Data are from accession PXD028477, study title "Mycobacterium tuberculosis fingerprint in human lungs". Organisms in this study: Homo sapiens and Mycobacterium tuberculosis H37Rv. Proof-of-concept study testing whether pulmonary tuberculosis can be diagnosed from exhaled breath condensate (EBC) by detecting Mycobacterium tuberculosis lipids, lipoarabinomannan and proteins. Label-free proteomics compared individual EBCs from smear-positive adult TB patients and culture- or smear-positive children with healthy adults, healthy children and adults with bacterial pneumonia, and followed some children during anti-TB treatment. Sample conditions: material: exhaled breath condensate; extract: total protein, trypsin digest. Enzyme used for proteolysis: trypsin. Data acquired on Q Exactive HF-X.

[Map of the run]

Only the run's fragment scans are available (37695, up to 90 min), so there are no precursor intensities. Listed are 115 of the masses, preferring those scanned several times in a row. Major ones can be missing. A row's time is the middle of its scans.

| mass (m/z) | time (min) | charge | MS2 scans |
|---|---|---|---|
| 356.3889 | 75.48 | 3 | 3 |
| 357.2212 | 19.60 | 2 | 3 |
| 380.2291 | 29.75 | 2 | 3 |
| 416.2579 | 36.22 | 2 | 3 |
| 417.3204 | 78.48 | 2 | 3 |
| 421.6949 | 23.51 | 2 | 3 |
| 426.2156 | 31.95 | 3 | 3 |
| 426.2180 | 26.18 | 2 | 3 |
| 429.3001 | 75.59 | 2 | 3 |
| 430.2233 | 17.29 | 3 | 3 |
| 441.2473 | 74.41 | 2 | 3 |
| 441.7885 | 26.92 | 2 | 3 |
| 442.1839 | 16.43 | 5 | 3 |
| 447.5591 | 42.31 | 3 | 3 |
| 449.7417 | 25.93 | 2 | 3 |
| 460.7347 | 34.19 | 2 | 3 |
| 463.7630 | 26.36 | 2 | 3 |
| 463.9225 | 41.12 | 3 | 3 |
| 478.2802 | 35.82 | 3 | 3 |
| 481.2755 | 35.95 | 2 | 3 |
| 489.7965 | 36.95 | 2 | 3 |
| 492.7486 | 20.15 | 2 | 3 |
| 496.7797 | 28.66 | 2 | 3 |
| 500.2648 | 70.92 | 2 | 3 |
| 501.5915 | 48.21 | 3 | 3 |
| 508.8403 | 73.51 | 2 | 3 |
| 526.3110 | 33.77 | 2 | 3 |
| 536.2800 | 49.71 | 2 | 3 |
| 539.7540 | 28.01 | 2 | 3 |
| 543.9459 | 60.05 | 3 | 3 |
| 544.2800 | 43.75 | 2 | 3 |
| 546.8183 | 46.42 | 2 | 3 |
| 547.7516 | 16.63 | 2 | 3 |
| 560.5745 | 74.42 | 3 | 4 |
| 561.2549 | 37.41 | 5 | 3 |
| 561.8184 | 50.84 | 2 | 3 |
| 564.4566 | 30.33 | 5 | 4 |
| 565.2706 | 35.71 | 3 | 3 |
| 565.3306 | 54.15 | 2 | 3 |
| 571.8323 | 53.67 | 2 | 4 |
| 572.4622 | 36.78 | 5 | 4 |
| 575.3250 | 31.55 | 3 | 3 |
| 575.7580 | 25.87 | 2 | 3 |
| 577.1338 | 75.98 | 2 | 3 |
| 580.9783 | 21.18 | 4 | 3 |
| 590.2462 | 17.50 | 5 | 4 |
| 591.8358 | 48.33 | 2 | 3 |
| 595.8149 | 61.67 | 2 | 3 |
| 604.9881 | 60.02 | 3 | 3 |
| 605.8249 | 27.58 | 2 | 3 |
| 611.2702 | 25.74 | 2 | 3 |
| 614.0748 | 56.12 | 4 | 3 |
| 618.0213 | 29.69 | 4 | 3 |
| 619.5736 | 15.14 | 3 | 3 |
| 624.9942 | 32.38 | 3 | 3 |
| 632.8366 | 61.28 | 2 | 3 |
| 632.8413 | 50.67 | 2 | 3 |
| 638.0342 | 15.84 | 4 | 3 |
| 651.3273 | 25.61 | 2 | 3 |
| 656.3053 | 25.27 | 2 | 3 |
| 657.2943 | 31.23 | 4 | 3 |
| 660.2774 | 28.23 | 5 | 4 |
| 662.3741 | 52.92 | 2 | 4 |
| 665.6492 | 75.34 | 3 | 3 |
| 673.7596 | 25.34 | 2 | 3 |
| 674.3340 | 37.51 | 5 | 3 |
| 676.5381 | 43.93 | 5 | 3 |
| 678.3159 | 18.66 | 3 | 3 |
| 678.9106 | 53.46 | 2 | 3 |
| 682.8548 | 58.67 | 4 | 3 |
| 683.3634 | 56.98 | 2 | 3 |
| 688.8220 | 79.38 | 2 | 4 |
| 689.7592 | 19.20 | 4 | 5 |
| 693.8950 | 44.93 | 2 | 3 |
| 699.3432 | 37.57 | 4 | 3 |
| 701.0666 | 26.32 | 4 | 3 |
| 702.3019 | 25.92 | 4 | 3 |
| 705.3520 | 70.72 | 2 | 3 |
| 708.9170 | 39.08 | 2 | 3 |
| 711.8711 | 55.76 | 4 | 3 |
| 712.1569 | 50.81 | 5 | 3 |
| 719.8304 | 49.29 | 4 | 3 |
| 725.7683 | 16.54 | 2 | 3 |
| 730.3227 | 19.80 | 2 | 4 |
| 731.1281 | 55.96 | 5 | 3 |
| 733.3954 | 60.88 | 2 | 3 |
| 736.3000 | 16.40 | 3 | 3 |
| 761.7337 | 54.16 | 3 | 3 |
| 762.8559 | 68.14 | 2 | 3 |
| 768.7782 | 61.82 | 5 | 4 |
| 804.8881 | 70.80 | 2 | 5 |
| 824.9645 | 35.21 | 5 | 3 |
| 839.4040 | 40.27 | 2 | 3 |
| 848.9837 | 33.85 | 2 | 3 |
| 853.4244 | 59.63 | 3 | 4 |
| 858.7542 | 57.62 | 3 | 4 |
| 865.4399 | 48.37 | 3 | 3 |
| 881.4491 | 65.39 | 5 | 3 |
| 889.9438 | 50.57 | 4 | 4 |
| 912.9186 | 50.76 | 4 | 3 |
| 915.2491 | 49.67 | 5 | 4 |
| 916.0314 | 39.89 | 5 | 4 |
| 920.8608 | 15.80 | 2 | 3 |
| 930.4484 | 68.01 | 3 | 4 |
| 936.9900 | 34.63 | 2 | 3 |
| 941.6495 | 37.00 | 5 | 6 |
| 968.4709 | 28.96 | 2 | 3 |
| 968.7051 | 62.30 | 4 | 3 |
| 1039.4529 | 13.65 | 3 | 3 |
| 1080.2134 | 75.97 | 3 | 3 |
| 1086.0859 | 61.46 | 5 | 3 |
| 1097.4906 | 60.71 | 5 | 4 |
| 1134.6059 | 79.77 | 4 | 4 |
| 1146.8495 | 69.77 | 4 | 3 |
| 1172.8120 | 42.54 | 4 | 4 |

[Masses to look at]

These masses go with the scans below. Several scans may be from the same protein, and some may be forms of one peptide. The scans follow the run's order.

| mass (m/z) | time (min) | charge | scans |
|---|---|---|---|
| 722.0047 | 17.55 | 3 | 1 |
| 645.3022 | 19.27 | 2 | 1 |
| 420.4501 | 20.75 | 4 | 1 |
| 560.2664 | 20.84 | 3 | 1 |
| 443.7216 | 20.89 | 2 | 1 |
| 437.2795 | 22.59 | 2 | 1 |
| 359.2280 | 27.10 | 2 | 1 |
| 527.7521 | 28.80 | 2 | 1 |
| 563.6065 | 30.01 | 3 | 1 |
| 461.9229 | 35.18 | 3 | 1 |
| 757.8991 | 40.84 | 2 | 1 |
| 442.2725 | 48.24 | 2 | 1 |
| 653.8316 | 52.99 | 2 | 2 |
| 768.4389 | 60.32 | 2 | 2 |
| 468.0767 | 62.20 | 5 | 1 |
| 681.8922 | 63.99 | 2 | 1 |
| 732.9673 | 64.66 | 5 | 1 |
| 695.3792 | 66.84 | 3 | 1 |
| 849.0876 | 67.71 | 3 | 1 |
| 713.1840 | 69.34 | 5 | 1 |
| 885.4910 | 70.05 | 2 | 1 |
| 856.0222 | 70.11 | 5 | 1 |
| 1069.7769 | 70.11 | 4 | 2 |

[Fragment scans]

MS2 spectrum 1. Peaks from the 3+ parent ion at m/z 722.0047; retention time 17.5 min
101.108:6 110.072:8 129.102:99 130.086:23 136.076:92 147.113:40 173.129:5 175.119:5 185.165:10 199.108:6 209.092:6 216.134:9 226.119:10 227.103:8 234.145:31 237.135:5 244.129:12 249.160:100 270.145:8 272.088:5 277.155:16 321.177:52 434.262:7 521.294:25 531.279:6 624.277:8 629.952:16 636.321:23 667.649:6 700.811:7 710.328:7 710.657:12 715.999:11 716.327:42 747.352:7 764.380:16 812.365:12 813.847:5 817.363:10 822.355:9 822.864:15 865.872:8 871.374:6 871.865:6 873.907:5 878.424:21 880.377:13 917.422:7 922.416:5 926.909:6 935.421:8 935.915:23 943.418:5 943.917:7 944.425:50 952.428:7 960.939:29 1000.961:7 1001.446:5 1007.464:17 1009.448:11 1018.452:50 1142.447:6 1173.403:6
Proposed peptide: DTSKVM[Oxidation]N[Ammonia-loss]HIC[Carbamidomethyl]SKQDSISSK
Assignment confidence: toss-up
Fragment annotation:
ion	m/z
y1-H2O	129.102
y3	321.177
parent-NH3+++	716.327
y1	147.113
y2	234.145
y5	521.294
y6	636.321
y1-NH3	130.086
b9-H2O	1007.464
y7	764.380
b14++ isotope	822.864
b18++	1009.448
parent-H2O+++	715.999
y14++	817.363
y2-H2O	216.134
b14++	822.355
H immonium	110.072
b15++	865.872
y7-NH3	747.352
y4	434.262
b12++	700.811
K immonium	101.108
b5	531.279
b14-NH3++	813.847
b16++	922.416

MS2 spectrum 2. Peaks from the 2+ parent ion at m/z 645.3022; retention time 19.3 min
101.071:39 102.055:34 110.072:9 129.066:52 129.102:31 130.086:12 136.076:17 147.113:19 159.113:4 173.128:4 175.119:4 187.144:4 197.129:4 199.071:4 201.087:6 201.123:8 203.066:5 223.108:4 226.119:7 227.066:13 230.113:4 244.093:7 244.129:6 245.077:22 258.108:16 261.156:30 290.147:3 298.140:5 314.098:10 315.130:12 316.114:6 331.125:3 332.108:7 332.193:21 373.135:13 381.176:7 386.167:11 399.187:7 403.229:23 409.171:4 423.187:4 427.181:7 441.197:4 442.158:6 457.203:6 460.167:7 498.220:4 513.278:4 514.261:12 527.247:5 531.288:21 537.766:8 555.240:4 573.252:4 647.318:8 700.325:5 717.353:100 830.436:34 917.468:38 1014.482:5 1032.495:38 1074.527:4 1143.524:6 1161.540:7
Proposed peptide: GAEDSLADQAANK
Assignment confidence: near certain
Fragment annotation:
ion	m/z
y7	717.353
b2	129.066
a2	101.071
y9	917.468
y10	1032.495
E immonium	102.055
y8	830.436
y1-H2O	129.102
y2	261.156
y4	403.229
internal-ED	245.077
y5	531.288
y3	332.193
y1	147.113
b3	258.108
internal-ED-H2O	227.066
b4	373.135
y1-NH3	130.086
y5-NH3	514.261
internal-ADQ	315.130
internal-ADQA	386.167
internal-EDS-H2O	314.098
internal-SL	201.123
b5	460.167
internal-DQ	244.093
y11	1161.540
internal-EDS	332.108
y2-NH3	244.129
internal-AE	201.087
b5-H2O	442.158
y11-H2O	1143.524
internal-AED	316.114
y7-NH3	700.325
internal-DS	203.066
y10-H2O	1014.482
internal-SL-CO	173.128
b6-H2O	555.240
b6	573.252
a3	230.113

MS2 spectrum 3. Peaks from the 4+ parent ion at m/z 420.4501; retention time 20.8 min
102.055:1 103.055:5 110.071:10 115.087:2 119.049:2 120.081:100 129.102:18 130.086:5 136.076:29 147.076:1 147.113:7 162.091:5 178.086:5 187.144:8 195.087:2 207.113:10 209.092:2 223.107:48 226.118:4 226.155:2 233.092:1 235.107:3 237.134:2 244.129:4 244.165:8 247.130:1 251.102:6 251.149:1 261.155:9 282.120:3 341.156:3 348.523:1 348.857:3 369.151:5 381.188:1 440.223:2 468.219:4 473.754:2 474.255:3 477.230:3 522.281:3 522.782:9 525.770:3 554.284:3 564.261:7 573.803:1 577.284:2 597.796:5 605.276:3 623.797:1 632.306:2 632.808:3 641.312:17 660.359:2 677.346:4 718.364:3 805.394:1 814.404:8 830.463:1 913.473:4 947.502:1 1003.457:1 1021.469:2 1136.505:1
Proposed peptide: FSYSSGHVHLSSENK
Assignment confidence: near certain
Fragment annotation:
ion	m/z
F immonium	120.081
internal-SY-CO	223.107
Y immonium	136.076
y1-H2O	129.102
y12++	641.312
a2	207.113
H immonium	110.071
y2	261.155
y7	814.404
y5	564.261
y1	147.113
internal-SY	251.102
y11++	597.796
y1-NH3	130.086
internal-SSGH	369.151
y6	677.346
y8	913.473
y2-NH3	244.129
y4	477.230
y10++	554.284
internal-SGH	282.120
b2	235.107
y12-H2O++ isotope	632.808
y9++	525.770
y12-H2O++	632.306
internal-HV	237.134
internal-GH	195.087
E immonium	102.055
internal-SGHV	381.188
internal-SY-H2O	233.092
internal-HL	251.149

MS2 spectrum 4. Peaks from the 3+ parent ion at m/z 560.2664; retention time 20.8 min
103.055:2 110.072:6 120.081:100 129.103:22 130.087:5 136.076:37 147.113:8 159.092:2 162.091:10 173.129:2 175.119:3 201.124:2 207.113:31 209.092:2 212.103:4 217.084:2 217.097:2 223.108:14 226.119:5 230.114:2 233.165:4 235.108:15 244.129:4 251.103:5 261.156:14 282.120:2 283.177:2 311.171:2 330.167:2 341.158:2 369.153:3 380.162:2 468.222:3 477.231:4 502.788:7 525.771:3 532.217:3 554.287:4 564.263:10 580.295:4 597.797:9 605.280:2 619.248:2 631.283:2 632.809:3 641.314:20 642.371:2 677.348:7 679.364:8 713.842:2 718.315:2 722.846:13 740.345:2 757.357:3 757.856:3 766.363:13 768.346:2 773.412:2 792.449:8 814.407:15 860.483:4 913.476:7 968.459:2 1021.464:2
Same neutral mass as scan 3, at another charge and at about the same time. Recurring here: that scan's y5, y6, y7, y8, y9++, y10++, y11++ and y12++.
Proposed peptide: FSYSSGHVHLSSENK
Assignment confidence: near certain
Fragment annotation:
ion	m/z
F immonium	120.081
Y immonium	136.076
a2	207.113
y1-H2O	129.103
y12++	641.314
b2	235.108
y7	814.407
internal-SY-CO	223.108
y2	261.156
y14++	766.363
y13++	722.846
y5	564.263
y11++	597.797
y1	147.113
y8	913.476
y6	677.348
H immonium	110.072
y1-NH3	130.087
internal-SY	251.103
y4	477.231
y2-NH3	244.129
y10++	554.287
internal-SSGH	369.153
y9++	525.771
y14-NH3++	757.856
y14-H2O++	757.357
internal-SGH	282.120
y4-H2O++	230.114
b2-H2O	217.097
y13-H2O++	713.842
internal-LS	201.124
b3-H2O	380.162
internal-SE	217.084
internal-LS-CO	173.129

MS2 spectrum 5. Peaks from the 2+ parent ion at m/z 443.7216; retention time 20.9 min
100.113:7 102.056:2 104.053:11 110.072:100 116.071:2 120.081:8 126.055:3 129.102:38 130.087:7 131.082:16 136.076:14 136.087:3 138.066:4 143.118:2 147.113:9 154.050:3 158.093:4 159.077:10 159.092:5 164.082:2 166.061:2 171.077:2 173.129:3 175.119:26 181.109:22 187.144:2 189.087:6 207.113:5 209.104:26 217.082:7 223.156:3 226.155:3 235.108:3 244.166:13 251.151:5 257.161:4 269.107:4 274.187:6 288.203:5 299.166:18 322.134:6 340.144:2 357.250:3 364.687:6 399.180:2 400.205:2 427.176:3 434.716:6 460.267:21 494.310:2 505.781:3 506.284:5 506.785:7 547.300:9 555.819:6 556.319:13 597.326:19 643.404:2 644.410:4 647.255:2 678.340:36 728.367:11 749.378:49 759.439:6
Proposed peptide: SAMHWVR
Assignment confidence: near certain
Fragment annotation:
ion	m/z
H immonium	110.072
y1	175.119
y3	460.267
y4	597.326
y4++	299.166
a2	131.082
M immonium	104.053
y5	728.367
b2	159.077
y5++	364.687
parent-H2O++	434.716
y2	274.187
W immonium	159.092
y2-NH3	257.161
internal-MH	269.107
y1-NH3	158.093
b4	427.176
y6++	400.205
a4	399.180
internal-AMH	340.144

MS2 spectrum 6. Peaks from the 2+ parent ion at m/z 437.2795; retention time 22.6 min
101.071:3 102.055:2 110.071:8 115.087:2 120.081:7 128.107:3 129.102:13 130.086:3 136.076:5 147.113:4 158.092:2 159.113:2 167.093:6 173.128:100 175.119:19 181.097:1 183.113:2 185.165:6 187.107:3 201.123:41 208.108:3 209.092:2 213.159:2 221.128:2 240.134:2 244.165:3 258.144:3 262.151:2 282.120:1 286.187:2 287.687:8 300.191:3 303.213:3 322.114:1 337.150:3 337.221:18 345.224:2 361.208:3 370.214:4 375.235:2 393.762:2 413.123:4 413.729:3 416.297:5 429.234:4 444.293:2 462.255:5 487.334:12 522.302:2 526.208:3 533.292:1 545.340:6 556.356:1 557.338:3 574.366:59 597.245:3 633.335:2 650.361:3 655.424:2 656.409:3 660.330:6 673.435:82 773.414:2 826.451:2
Proposed peptide: SIVSALKR
Assignment confidence: near certain
Fragment annotation:
ion	m/z
a2	173.128
y6	673.435
y5	574.366
b2	201.123
y1	175.119
y6++	337.221
y4	487.334
y5++	287.687
internal-IV-CO	185.165
y3	416.297
internal-VS	187.107
y6-NH3	656.409
b3	300.191
y2	303.213
internal-VSA	258.144
y5-NH3	557.338
internal-VSA-H2O	240.134
y7++	393.762
internal-VS-CO	159.113
y1-NH3	158.092
y6-H2O	655.424
b2-H2O	183.113
y2-NH3	286.187
internal-IV	213.159
y5-H2O	556.356

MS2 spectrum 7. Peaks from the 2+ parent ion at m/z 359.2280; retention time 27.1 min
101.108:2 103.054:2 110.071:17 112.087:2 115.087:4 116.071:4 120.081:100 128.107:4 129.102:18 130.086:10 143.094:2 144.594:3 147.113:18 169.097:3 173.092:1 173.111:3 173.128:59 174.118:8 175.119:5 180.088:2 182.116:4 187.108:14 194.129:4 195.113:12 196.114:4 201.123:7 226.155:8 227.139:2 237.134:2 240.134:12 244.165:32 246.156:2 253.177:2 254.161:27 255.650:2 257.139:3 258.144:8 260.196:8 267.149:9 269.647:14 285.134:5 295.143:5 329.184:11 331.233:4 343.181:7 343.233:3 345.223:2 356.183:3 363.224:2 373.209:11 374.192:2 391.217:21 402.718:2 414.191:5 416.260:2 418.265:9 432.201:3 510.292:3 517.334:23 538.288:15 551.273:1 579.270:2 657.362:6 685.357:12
Compared with scan 6, this peptide measures about 156.10 Da lighter. The peaks in common include that scan's b2. Moved by the same mass: that scan's y2 to 147.113 (y1 here), y3 to 260.196 (y2 here), y4 to 331.233 (y3 here), y5 to 418.265 (y4 here), y6 to 517.334 (y5 here).
Proposed peptide: SIVSALK
Assignment confidence: near certain
Fragment annotation:
ion	m/z
a2	173.128
y5	517.334
y1	147.113
y1-H2O	129.102
internal-VSA-H2O	240.134
y1-NH3	130.086
y4	418.265
internal-VSA	258.144
y2	260.196
b2	201.123
y3	331.233
K immonium	101.108

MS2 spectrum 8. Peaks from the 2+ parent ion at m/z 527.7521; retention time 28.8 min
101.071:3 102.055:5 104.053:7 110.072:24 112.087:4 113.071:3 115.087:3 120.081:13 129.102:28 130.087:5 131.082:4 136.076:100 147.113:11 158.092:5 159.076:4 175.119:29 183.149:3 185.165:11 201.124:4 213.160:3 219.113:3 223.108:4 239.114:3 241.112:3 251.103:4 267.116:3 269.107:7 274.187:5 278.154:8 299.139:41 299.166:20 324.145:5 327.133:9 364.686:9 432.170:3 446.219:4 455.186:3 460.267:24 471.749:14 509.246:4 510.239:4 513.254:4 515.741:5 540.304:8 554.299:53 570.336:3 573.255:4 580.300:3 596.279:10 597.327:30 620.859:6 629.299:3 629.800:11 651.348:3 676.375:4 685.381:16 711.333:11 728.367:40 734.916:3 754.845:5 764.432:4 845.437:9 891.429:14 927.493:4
Proposed peptide: YYMHWVR
Assignment confidence: near certain
Fragment annotation:
ion	m/z
Y immonium	136.076
a2	299.139
y5	728.367
y4	597.327
y1	175.119
H immonium	110.072
y3	460.267
y4++	299.166
y6	891.429
y5-NH3	711.333
b2	327.133
y5++	364.686
internal-MH	269.107
M immonium	104.053
internal-HW	324.145
y2	274.187
y1-NH3	158.092
R-NH3 immonium	112.087
y6++	446.219
internal-MHW	455.186
internal-YMH	432.170
internal-MH-CO	241.112
y4-NH3	580.300

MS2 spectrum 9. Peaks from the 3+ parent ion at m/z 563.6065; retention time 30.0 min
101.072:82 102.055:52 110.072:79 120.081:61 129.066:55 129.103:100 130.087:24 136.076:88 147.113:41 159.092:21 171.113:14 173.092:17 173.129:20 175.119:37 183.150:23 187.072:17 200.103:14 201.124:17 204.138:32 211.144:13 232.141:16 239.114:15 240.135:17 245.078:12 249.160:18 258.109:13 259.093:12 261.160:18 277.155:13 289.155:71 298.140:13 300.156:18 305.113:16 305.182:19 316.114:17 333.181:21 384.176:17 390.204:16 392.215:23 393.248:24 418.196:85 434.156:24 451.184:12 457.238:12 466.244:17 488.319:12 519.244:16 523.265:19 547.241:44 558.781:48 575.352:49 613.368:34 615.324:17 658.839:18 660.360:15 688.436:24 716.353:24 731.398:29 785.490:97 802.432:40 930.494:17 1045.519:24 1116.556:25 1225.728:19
Compared with scan 2, the neutral mass is about 399.21 Da heavier. Shared peaks include that scan's b2 and b3. Moved by the same mass: that scan's y2 to 660.360 (y5 here), y3 to 731.398 (y6 here), y4 to 802.432 (y7 here), y5 to 930.494 (y8 here), y7 to 1116.556 (y10 here).
Proposed peptide: GAEDSLADQAANKWGR
Assignment confidence: near certain
Fragment annotation:
ion	m/z
a2	101.072
b2	129.066
E immonium	102.055
y10++	558.781
y7	802.432
y1	175.119
y6	731.398
y10	1116.556
y9	1045.519
y13++	716.353
W immonium	159.092
y9++	523.265
y12++	658.839
internal-LAD	300.156
y8	930.494
y11++	615.324
internal-AED	316.114
y2	232.141
y5	660.360
b3	258.109
y8-NH3++	457.238

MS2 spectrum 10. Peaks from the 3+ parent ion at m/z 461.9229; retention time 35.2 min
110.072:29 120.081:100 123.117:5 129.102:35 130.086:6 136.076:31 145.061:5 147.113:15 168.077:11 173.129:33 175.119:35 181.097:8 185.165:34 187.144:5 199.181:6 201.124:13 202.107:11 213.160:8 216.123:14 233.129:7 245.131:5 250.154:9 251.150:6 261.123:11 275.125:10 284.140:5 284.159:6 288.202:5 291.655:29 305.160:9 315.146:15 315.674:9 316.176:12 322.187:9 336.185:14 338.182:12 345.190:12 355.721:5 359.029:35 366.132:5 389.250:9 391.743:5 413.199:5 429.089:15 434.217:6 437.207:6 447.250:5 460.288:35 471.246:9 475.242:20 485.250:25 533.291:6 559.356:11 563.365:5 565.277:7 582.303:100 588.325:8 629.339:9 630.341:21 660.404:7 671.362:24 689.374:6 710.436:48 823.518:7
Proposed peptide: SLHHLTIPYFR
Assignment confidence: near certain
Fragment annotation:
ion	m/z
y4	582.303
F immonium	120.081
y1	175.119
a2	173.129
Y immonium	136.076
y4++	291.655
H immonium	110.072
y3	485.250
b6-H2O	671.362
b4	475.242
b6-H2O++	336.185
b2	201.124
b6++	345.190
b3	338.182
internal-PY	261.123
internal-HH	275.125
y2	322.187
y2-NH3	305.160
b5	588.325
y4-NH3	565.277
internal-PY-CO	233.129
b6	689.374
internal-LH	251.150

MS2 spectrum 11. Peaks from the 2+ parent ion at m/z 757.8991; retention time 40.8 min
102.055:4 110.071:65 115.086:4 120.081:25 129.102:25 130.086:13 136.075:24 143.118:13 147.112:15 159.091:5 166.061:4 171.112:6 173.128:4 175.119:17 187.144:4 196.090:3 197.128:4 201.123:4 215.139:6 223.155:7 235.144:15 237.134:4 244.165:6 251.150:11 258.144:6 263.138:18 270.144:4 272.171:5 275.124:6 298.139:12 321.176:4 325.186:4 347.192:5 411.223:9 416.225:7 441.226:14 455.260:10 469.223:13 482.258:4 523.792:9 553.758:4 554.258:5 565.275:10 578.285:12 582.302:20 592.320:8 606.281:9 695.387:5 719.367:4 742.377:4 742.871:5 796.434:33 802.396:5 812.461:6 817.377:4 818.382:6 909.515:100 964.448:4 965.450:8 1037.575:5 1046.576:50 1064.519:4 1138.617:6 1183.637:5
Relative to scan 10, this peptide measures about 131.04 Da heavier. Shared peaks include scan 10's y1 and y4. Shifted by that mass: that scan's b3 to 469.223 (b4 here), b4 to 606.281 (b5 here), b5 to 719.367 (b6 here).
Proposed peptide: MSLHHLTIPYFR
Assignment confidence: near certain
Fragment annotation:
ion	m/z
y7	909.515
H immonium	110.071
y8	1046.576
y6	796.434
F immonium	120.081
Y immonium	136.075
y4	582.302
y1	175.119
a4	441.226
b4	469.223
a5	578.285
internal-LH	251.150
y7++	455.260
y4-NH3	565.275
b5	606.281
y8++	523.792
y9++	592.320
internal-LH-CO	223.155
internal-HH	275.124
internal-LT	215.139
y5	695.387
y9	1183.637
b7-H2O	802.396
internal-LT-CO	187.144
internal-SL-CO	173.128
b6	719.367
internal-SL	201.123
internal-LT-H2O	197.128

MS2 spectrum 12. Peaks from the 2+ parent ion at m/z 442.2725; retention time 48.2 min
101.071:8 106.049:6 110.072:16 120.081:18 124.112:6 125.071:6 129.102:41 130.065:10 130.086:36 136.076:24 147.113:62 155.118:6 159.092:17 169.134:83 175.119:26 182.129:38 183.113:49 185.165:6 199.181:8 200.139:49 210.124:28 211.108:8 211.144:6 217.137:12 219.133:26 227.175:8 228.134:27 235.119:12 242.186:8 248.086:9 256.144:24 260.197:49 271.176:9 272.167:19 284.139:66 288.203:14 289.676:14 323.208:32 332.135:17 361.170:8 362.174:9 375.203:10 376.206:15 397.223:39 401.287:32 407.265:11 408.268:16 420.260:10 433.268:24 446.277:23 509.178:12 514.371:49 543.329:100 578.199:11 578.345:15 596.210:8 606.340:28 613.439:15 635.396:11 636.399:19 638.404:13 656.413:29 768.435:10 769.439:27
Proposed peptide: QVLPWLK
Assignment confidence: near certain
Fragment annotation:
ion	m/z
y4	543.329
y1	147.113
y2	260.197
a2	200.139
y1-H2O	129.102
internal-LPW	397.223
y1-NH3	130.086
b3-H2O	323.208
y5	656.413
b5-H2O	606.340
b2-H2O	210.124
b2	228.134
parent-H2O++	433.268
y3	446.277
y4++	272.167
W immonium	159.092
b4-H2O	420.260
b2-NH3	211.108
y2-H2O	242.186
a1	101.071

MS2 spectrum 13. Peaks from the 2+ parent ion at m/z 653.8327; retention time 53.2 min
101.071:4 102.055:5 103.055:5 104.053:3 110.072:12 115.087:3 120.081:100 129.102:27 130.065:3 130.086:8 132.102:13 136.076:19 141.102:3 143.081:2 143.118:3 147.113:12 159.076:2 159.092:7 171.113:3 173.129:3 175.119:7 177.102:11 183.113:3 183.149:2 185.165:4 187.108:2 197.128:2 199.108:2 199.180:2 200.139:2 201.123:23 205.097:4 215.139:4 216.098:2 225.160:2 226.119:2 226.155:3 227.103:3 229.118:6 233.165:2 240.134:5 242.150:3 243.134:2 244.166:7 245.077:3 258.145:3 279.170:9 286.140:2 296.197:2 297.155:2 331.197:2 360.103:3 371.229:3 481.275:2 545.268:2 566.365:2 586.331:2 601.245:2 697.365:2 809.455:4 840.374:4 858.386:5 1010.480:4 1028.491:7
Proposed peptide: EKLQDEDLGFL
Assignment confidence: near certain
Fragment annotation:
ion	m/z
F immonium	120.081
y1	132.102
y2	279.170
b9	1028.491
a1	102.055
b2-H2O	240.134
b7	858.386
b9-H2O	1010.480
Q immonium	101.071
b7-H2O	840.374
b2	258.145
b3	371.229
internal-DED	360.103
internal-DLG	286.140
b4-H2O	481.275

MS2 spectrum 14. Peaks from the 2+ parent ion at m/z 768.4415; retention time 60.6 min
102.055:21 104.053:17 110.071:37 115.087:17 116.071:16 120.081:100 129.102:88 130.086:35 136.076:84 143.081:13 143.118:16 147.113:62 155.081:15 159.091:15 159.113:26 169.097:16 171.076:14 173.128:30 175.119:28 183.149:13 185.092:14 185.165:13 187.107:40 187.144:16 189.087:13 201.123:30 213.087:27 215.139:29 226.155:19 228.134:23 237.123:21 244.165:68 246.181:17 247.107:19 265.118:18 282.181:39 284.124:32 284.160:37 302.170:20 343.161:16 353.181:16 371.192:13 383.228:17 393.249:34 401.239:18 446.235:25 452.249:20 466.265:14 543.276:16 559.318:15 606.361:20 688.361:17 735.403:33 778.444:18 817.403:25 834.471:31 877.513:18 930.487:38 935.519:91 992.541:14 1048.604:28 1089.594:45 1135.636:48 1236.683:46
Proposed peptide: VSITSITVENVFVK
Assignment confidence: near certain
Fragment annotation:
ion	m/z
F immonium	120.081
y8	935.519
y1-H2O	129.102
y1	147.113
y10	1135.636
y11	1236.683
b2	187.107
b3-H2O	282.181
internal-SIT-H2O	284.160
y1-NH3	130.086
y3	393.249
y6	735.403
y7	834.471
y9	1048.604
a2	159.113
E immonium	102.055
y5	606.361
internal-SIT	302.170
b4	401.239
y2	246.181
b4-H2O	383.228
internal-VEN	343.161
b2-H2O	169.097
y10-H2O++	559.318
Probably mixed in: YTLNILEEIGGGQK/2 at m/z 767.91, with b2 265.118, y5 446.235, y7 688.361, y8 817.403, y9 930.487

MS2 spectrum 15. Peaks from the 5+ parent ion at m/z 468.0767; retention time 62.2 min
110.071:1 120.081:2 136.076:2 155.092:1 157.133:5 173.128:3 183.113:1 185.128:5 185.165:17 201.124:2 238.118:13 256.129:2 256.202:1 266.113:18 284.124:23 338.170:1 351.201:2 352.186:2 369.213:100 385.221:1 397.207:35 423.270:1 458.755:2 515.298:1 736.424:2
Proposed peptide: FGTKVVHFIYIAILSQKFPK
Assignment confidence: toss-up
Fragment annotation:
ion	m/z
F immonium	120.081
Y immonium	136.076
b13-H2O++	736.424
b8++	458.755
H immonium	110.071
b7++	385.221
b9++	515.298

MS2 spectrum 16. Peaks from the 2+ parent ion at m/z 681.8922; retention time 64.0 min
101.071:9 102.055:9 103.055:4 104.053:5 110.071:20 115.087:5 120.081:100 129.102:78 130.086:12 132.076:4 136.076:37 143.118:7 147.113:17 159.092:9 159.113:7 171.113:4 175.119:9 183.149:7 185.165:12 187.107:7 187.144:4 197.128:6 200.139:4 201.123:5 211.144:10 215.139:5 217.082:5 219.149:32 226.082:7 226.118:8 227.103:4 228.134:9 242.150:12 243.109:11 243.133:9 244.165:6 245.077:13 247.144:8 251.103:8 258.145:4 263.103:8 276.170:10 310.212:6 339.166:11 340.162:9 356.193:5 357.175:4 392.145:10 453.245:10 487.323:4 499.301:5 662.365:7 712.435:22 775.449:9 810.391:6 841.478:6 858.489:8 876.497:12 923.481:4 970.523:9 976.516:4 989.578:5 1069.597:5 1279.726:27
Proposed peptide: KLWAYLTINQL
Assignment confidence: very likely
Fragment annotation:
ion	m/z
Y immonium	136.076
b7	876.497
y2-H2O	242.150
y2-NH3	243.133
b6	775.449
W immonium	159.092
Q immonium	101.071
b7-H2O	858.489
b5	662.365
y3-H2O	356.193
b8	989.578
b4	499.301
y3-NH3	357.175

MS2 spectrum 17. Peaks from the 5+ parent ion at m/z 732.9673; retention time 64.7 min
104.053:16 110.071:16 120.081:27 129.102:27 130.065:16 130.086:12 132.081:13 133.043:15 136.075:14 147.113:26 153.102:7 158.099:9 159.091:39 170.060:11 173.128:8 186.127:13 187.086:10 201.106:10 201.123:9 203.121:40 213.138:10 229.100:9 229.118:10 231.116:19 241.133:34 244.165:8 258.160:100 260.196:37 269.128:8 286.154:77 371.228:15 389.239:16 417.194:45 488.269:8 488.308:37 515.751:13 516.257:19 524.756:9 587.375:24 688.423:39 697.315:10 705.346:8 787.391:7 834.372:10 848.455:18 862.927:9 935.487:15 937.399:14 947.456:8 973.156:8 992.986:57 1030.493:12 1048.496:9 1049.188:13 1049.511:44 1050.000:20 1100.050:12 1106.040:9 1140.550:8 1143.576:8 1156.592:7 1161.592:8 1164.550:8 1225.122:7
Proposed peptide: WVMVPMMSLHHLTIPYFRDEELSC[Carbamidomethyl]TVVELK
Assignment confidence: near certain
Fragment annotation:
ion	m/z
a2	258.160
b2	286.154
y16++	992.986
b3	417.194
internal-VM-CO	203.121
W immonium	159.091
y6	688.423
y2	260.196
y4	488.308
y1-H2O	129.102
F immonium	120.081
y1	147.113
y5	587.375
internal-VM	231.116
y7	848.455
M immonium	104.053
H immonium	110.071
y3	389.239
y8	935.487
C(cam) immonium	133.043
y3-H2O	371.228
Y immonium	136.075
y26+++	1049.188
y18++	1100.050
y1-NH3	130.086
internal-PM-CO	201.106
internal-VE	229.118
internal-PMMSLH	697.315
internal-PM	229.100
internal-SL	201.123
y14++	862.927
internal-SL-CO	173.128
y24+++	973.156
y19++	1156.592
y20++	1225.122

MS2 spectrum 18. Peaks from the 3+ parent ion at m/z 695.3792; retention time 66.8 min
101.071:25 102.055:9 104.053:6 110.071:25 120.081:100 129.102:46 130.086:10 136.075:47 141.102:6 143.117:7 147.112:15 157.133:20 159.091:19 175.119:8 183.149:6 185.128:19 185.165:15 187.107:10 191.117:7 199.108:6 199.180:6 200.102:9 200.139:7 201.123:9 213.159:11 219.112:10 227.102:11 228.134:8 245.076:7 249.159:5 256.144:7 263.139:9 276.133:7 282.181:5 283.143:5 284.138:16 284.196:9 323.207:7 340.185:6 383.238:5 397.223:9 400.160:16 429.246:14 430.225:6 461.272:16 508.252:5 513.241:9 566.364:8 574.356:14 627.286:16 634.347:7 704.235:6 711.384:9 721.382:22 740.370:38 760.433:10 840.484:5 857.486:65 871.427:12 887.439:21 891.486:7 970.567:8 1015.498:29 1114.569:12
Proposed peptide: DFHINLFQVLPWLK[Carbamidomethyl]EK
Assignment confidence: likely
Runners-up: DFHINLFQVLPWLKE[Carbamidomethyl]K (long shot)
Localization is not certain.
Fragment annotation for the leading candidate:
ion	m/z
F immonium	120.081
y6	857.486
y1-H2O	129.102
b6	740.370
b8	1015.498
H immonium	110.071
Q immonium	101.071
b7	887.439
W immonium	159.091
y3	461.272
internal-PW	284.138
b3	400.160
b5	627.286
internal-VL-CO	185.165
y1	147.112
y4	574.356
y6++	429.246
b9	1114.569
internal-VL	213.159
y5	760.433
y1-NH3	130.086
b4	513.241
internal-LPW	397.223
internal-PWLK[Carbamidomethyl]E	711.384
E immonium	102.055
y7	970.567
internal-IN	228.134
internal-IN-CO	200.139
internal-FQ	276.133
internal-PW-CO	256.144
b8++	508.252

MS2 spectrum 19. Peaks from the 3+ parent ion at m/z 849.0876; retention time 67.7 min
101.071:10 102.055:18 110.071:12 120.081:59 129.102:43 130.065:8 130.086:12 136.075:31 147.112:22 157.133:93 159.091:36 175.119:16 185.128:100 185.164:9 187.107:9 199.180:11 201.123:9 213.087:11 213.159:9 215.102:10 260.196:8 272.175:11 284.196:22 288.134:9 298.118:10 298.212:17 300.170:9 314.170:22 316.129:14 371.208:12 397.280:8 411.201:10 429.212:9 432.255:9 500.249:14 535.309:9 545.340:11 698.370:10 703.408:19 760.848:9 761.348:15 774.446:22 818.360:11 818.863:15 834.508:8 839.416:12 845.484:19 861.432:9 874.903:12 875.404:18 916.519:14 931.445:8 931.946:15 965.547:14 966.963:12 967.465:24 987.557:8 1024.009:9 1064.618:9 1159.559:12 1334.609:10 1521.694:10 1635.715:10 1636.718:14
Proposed peptide: ALEWLALIDWDDDKYYSTSLK
Assignment confidence: near certain
Fragment annotation:
ion	m/z
b2	185.128
a2	157.133
y1-H2O	129.102
W immonium	159.091
Y immonium	136.075
y16++ isotope	967.465
b3	314.170
y1	147.112
E immonium	102.055
y14++ isotope	875.404
internal-LAL	298.212
y13++ isotope	818.863
y12++ isotope	761.348
y15++ isotope	931.946
b4	500.249
internal-EW	316.129
y13 isotope	1636.718
y14++	874.903
y16++	966.963
internal-WLA	371.208
y1-NH3	130.086
internal-WL-CO	272.175
y13++	818.360
y11	1334.609
y13	1635.715
internal-LEW-H2O	411.201
y6	698.370
internal-EW-H2O	298.118
internal-SL	201.123
internal-WL	300.170
y7	861.432
y12++	760.848
y5	535.309
internal-LEW	429.212
internal-EW-CO	288.134
y15++	931.445
y2	260.196

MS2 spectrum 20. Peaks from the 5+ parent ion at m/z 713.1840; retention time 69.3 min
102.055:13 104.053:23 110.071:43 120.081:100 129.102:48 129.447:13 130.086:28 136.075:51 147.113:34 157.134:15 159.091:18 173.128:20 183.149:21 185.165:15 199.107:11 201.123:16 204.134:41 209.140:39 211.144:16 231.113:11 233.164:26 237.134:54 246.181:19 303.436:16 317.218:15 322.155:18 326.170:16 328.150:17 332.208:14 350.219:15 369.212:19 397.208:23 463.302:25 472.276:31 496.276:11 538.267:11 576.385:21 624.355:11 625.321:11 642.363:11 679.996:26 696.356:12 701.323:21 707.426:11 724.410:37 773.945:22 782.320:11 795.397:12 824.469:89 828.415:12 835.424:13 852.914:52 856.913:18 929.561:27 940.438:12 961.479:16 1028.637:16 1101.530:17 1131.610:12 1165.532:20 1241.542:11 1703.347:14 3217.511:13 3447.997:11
Proposed peptide: HVIILMTDGLHNMGGDPITVIDEIRDLLYIGK
Assignment confidence: very likely
Fragment annotation:
ion	m/z
y14++	824.469
b2	237.134
b16++	852.914
Y immonium	136.075
y1-H2O	129.102
H immonium	110.071
y2	204.134
a2	209.140
y12++	724.410
y1	147.113
y1-NH3	130.086
b4	463.302
M immonium	104.053
y13++	773.945
b5	576.385
internal-PI-CO	183.149
internal-TV-CO	173.128
internal-PI	211.144
internal-TV	201.123
internal-DPI	326.170
b3	350.219
y3	317.218
b3-H2O	332.208
E immonium	102.055
b15++	795.397
b6	707.426

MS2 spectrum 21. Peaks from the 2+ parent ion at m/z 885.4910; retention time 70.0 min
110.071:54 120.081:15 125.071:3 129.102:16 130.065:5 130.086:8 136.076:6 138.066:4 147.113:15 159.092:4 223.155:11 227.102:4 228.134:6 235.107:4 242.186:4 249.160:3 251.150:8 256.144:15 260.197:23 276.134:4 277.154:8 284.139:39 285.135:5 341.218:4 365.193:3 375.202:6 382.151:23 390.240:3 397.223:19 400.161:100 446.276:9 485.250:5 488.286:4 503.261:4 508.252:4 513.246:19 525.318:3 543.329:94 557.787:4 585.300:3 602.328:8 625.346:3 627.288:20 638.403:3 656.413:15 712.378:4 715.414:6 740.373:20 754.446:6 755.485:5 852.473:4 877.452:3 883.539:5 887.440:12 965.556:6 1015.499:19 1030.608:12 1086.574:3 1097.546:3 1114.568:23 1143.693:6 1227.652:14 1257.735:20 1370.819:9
Relative to scan 12, this peptide measures about 886.44 Da heavier. The peaks in common include scan 12's y1, y2, y3, y4 and y5. Shifted by that mass: that scan's b2 to 1114.568 (b9 here).
Proposed peptide: DFHINLFQVLPWLK
Assignment confidence: near certain
Fragment annotation:
ion	m/z
b3	400.161
y4	543.329
H immonium	110.071
internal-PW	284.139
b9	1114.568
b3-H2O	382.151
y2	260.197
y10	1257.735
b6	740.373
b5	627.288
b8	1015.499
internal-LPW	397.223
b4	513.246
y1-H2O	129.102
internal-PW-CO	256.144
y5	656.413
y1	147.113
F immonium	120.081
b10	1227.652
y8	1030.608
b7	887.440
internal-HI-CO	223.155
y3	446.276
y11	1370.819
internal-HI	251.150
y1-NH3	130.086
internal-NLF	375.202
internal-IN	228.134
y9	1143.693
y12++	754.446
internal-FH	285.135
a4	485.250
y6	755.485
y7	883.539
b9++	557.787
internal-NLFQ	503.261
b8++	508.252
W immonium	159.092
a2	235.107
internal-INLF	488.286
a6	712.378
y2-H2O	242.186
internal-FQ	276.134
internal-INL	341.218
b9-NH3	1097.546
internal-HIN	365.193
y4-H2O	525.318
a9	1086.574

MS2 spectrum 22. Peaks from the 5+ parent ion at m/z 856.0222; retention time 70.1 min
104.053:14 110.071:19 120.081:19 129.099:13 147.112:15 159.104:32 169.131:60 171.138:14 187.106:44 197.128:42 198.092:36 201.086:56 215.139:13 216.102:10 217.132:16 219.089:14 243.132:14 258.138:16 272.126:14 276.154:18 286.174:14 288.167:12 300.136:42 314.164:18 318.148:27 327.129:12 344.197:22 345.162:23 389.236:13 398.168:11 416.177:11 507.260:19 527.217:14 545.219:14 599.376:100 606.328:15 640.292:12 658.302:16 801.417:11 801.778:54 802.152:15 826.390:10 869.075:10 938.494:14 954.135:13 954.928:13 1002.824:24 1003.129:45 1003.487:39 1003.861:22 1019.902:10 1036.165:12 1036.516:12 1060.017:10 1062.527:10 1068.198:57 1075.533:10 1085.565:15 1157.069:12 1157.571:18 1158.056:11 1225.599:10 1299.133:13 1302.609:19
Proposed peptide: GSAEAELMSVVPVFYVFHYLETGNHWNIFHSDPLIEK
Assignment confidence: very likely
Fragment annotation:
ion	m/z
y5	599.376
y26+++	1068.198
internal-MSV-H2O	300.136
internal-MSV	318.148
y24+++	1002.824
internal-PVF	344.197
H immonium	110.071
F immonium	120.081
internal-PVFY	507.260
y19++ isotope	1157.571
y2	276.154
b7	658.302
y9	1085.565
internal-PVFYV	606.328
y1	147.112
M immonium	104.053
y8	938.494
internal-SVV	286.174
internal-AEA	272.126
b6	545.219
y3	389.236
y21++	1299.133
b4-H2O	327.129
b7-H2O	640.292
y19++	1157.069
b5-H2O	398.168
b5	416.177
y20++	1225.599
y18++	1075.533

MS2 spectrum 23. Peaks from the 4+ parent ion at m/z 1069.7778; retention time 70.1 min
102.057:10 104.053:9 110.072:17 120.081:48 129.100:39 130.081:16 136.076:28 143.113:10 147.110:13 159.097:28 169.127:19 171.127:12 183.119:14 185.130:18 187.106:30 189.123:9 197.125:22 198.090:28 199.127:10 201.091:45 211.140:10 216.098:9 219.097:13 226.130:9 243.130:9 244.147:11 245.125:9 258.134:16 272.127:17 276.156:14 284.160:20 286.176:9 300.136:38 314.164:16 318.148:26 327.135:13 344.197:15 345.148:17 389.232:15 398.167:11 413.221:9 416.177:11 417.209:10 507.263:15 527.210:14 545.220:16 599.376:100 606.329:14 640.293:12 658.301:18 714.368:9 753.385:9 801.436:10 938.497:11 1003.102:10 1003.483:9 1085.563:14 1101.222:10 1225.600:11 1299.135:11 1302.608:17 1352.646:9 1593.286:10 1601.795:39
Same neutral mass as scan 22, at another charge and at about the same time. Shared peaks include scan 22's b6, b7, y2, y5, y8, y9, y20++ and y21++.
Proposed peptide: GSAEAELMSVVPVFYVFHYLETGNHWNIFHSDPLIEK
Assignment confidence: very likely
Fragment annotation:
ion	m/z
y5	599.376
F immonium	120.081
y26++	1601.795
internal-MSV-H2O	300.136
internal-SV	187.106
Y immonium	136.076
b3-H2O	198.090
internal-MSV	318.148
b7	658.301
H immonium	110.072
b6	545.220
internal-PVF	344.197
internal-PVFY	507.263
y9	1085.563
internal-PVFYV	606.329
y2	276.156
b6-H2O	527.210
b7-H2O	640.293
y20++	1225.600
b5	416.177
b5-H2O	398.167
y21++	1299.135
y8	938.497
y7	801.436
y27+++	1101.222
y26-NH3++	1593.286
internal-SVV	286.176
b3	216.098
M immonium	104.053

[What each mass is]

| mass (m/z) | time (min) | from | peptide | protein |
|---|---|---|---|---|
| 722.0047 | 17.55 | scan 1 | DTSKVM[Oxidation]N[Ammonia-loss]HIC[Carbamidomethyl]SKQDSISSK (only a guess) | AFM, if the peptide is right |
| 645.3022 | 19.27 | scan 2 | GAEDSLADQAANK | SAA2 |
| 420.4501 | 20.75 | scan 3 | FSYSSGHVHLSSENK | C5 |
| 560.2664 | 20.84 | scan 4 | FSYSSGHVHLSSENK | C5 |
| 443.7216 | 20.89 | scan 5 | SAMHWVR | IGHV3-73 |
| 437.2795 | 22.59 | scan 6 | SIVSALKR | C5 |
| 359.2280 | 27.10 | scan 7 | SIVSALK | C5 |
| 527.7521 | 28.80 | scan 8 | YYMHWVR | IGHV1-46 (or a close relative) |
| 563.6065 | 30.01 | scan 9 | GAEDSLADQAANKWGR | SAA2 |
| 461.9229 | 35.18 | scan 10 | SLHHLTIPYFR | SERPINA3 |
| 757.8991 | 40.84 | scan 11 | MSLHHLTIPYFR | SERPINA3 |
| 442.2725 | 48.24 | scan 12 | QVLPWLK | CFB |
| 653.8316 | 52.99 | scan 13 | EKLQDEDLGFL | CFB |
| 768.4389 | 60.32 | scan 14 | VSITSITVENVFVK | C5 |
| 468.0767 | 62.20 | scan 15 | FGTKVVHFIYIAILSQKFPK (uncertain) | AFM, if the peptide is right |
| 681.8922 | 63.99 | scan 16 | KLWAYLTINQL | ITIH2 |
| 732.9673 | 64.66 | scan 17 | WVMVPMMSLHHLTIPYFRDEELSC[Carbamidomethyl]TVVELK | SERPINA3 |
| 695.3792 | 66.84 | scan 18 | DFHINLFQVLPWLK[Carbamidomethyl]EK (uncertain) | CFB, if the peptide is right |
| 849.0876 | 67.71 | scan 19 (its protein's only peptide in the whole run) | ALEWLALIDWDDDKYYSTSLK | IGHV2-70 (rests on one peptide) |
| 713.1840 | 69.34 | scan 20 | HVIILMTDGLHNMGGDPITVIDEIRDLLYIGK | CFB |
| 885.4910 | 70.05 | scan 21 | DFHINLFQVLPWLK | CFB |
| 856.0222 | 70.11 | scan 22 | GSAEAELMSVVPVFYVFHYLETGNHWNIFHSDPLIEK | C5 |
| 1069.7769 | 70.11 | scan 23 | GSAEAELMSVVPVFYVFHYLETGNHWNIFHSDPLIEK | C5 |

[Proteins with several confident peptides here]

- Scans 2 and 9: 2 peptides of Serum amyloid A-2 protein (SAA2, P0DJI9). These scans cover residues 90-105 of its 122 residues.
- Scans 3, 4, 6, 7, 14, 22 and 23: 5 peptides of Complement C5 (C5, P01031). These scans cover residues 64-78, 1006-1042, 1207-1214 and 1563-1576 of its 1676 residues.
- Scans 10, 11 and 17: 3 peptides of Alpha-1-antichymotrypsin (SERPINA3, P01011). These scans cover residues 238-267 of its 423 residues.
- Scans 12, 13, 20 and 21: 4 peptides of Complement factor B (CFB, P00751). These scans cover residues 382-413 and 740-764 of its 764 residues. Scan 18 may belong here too.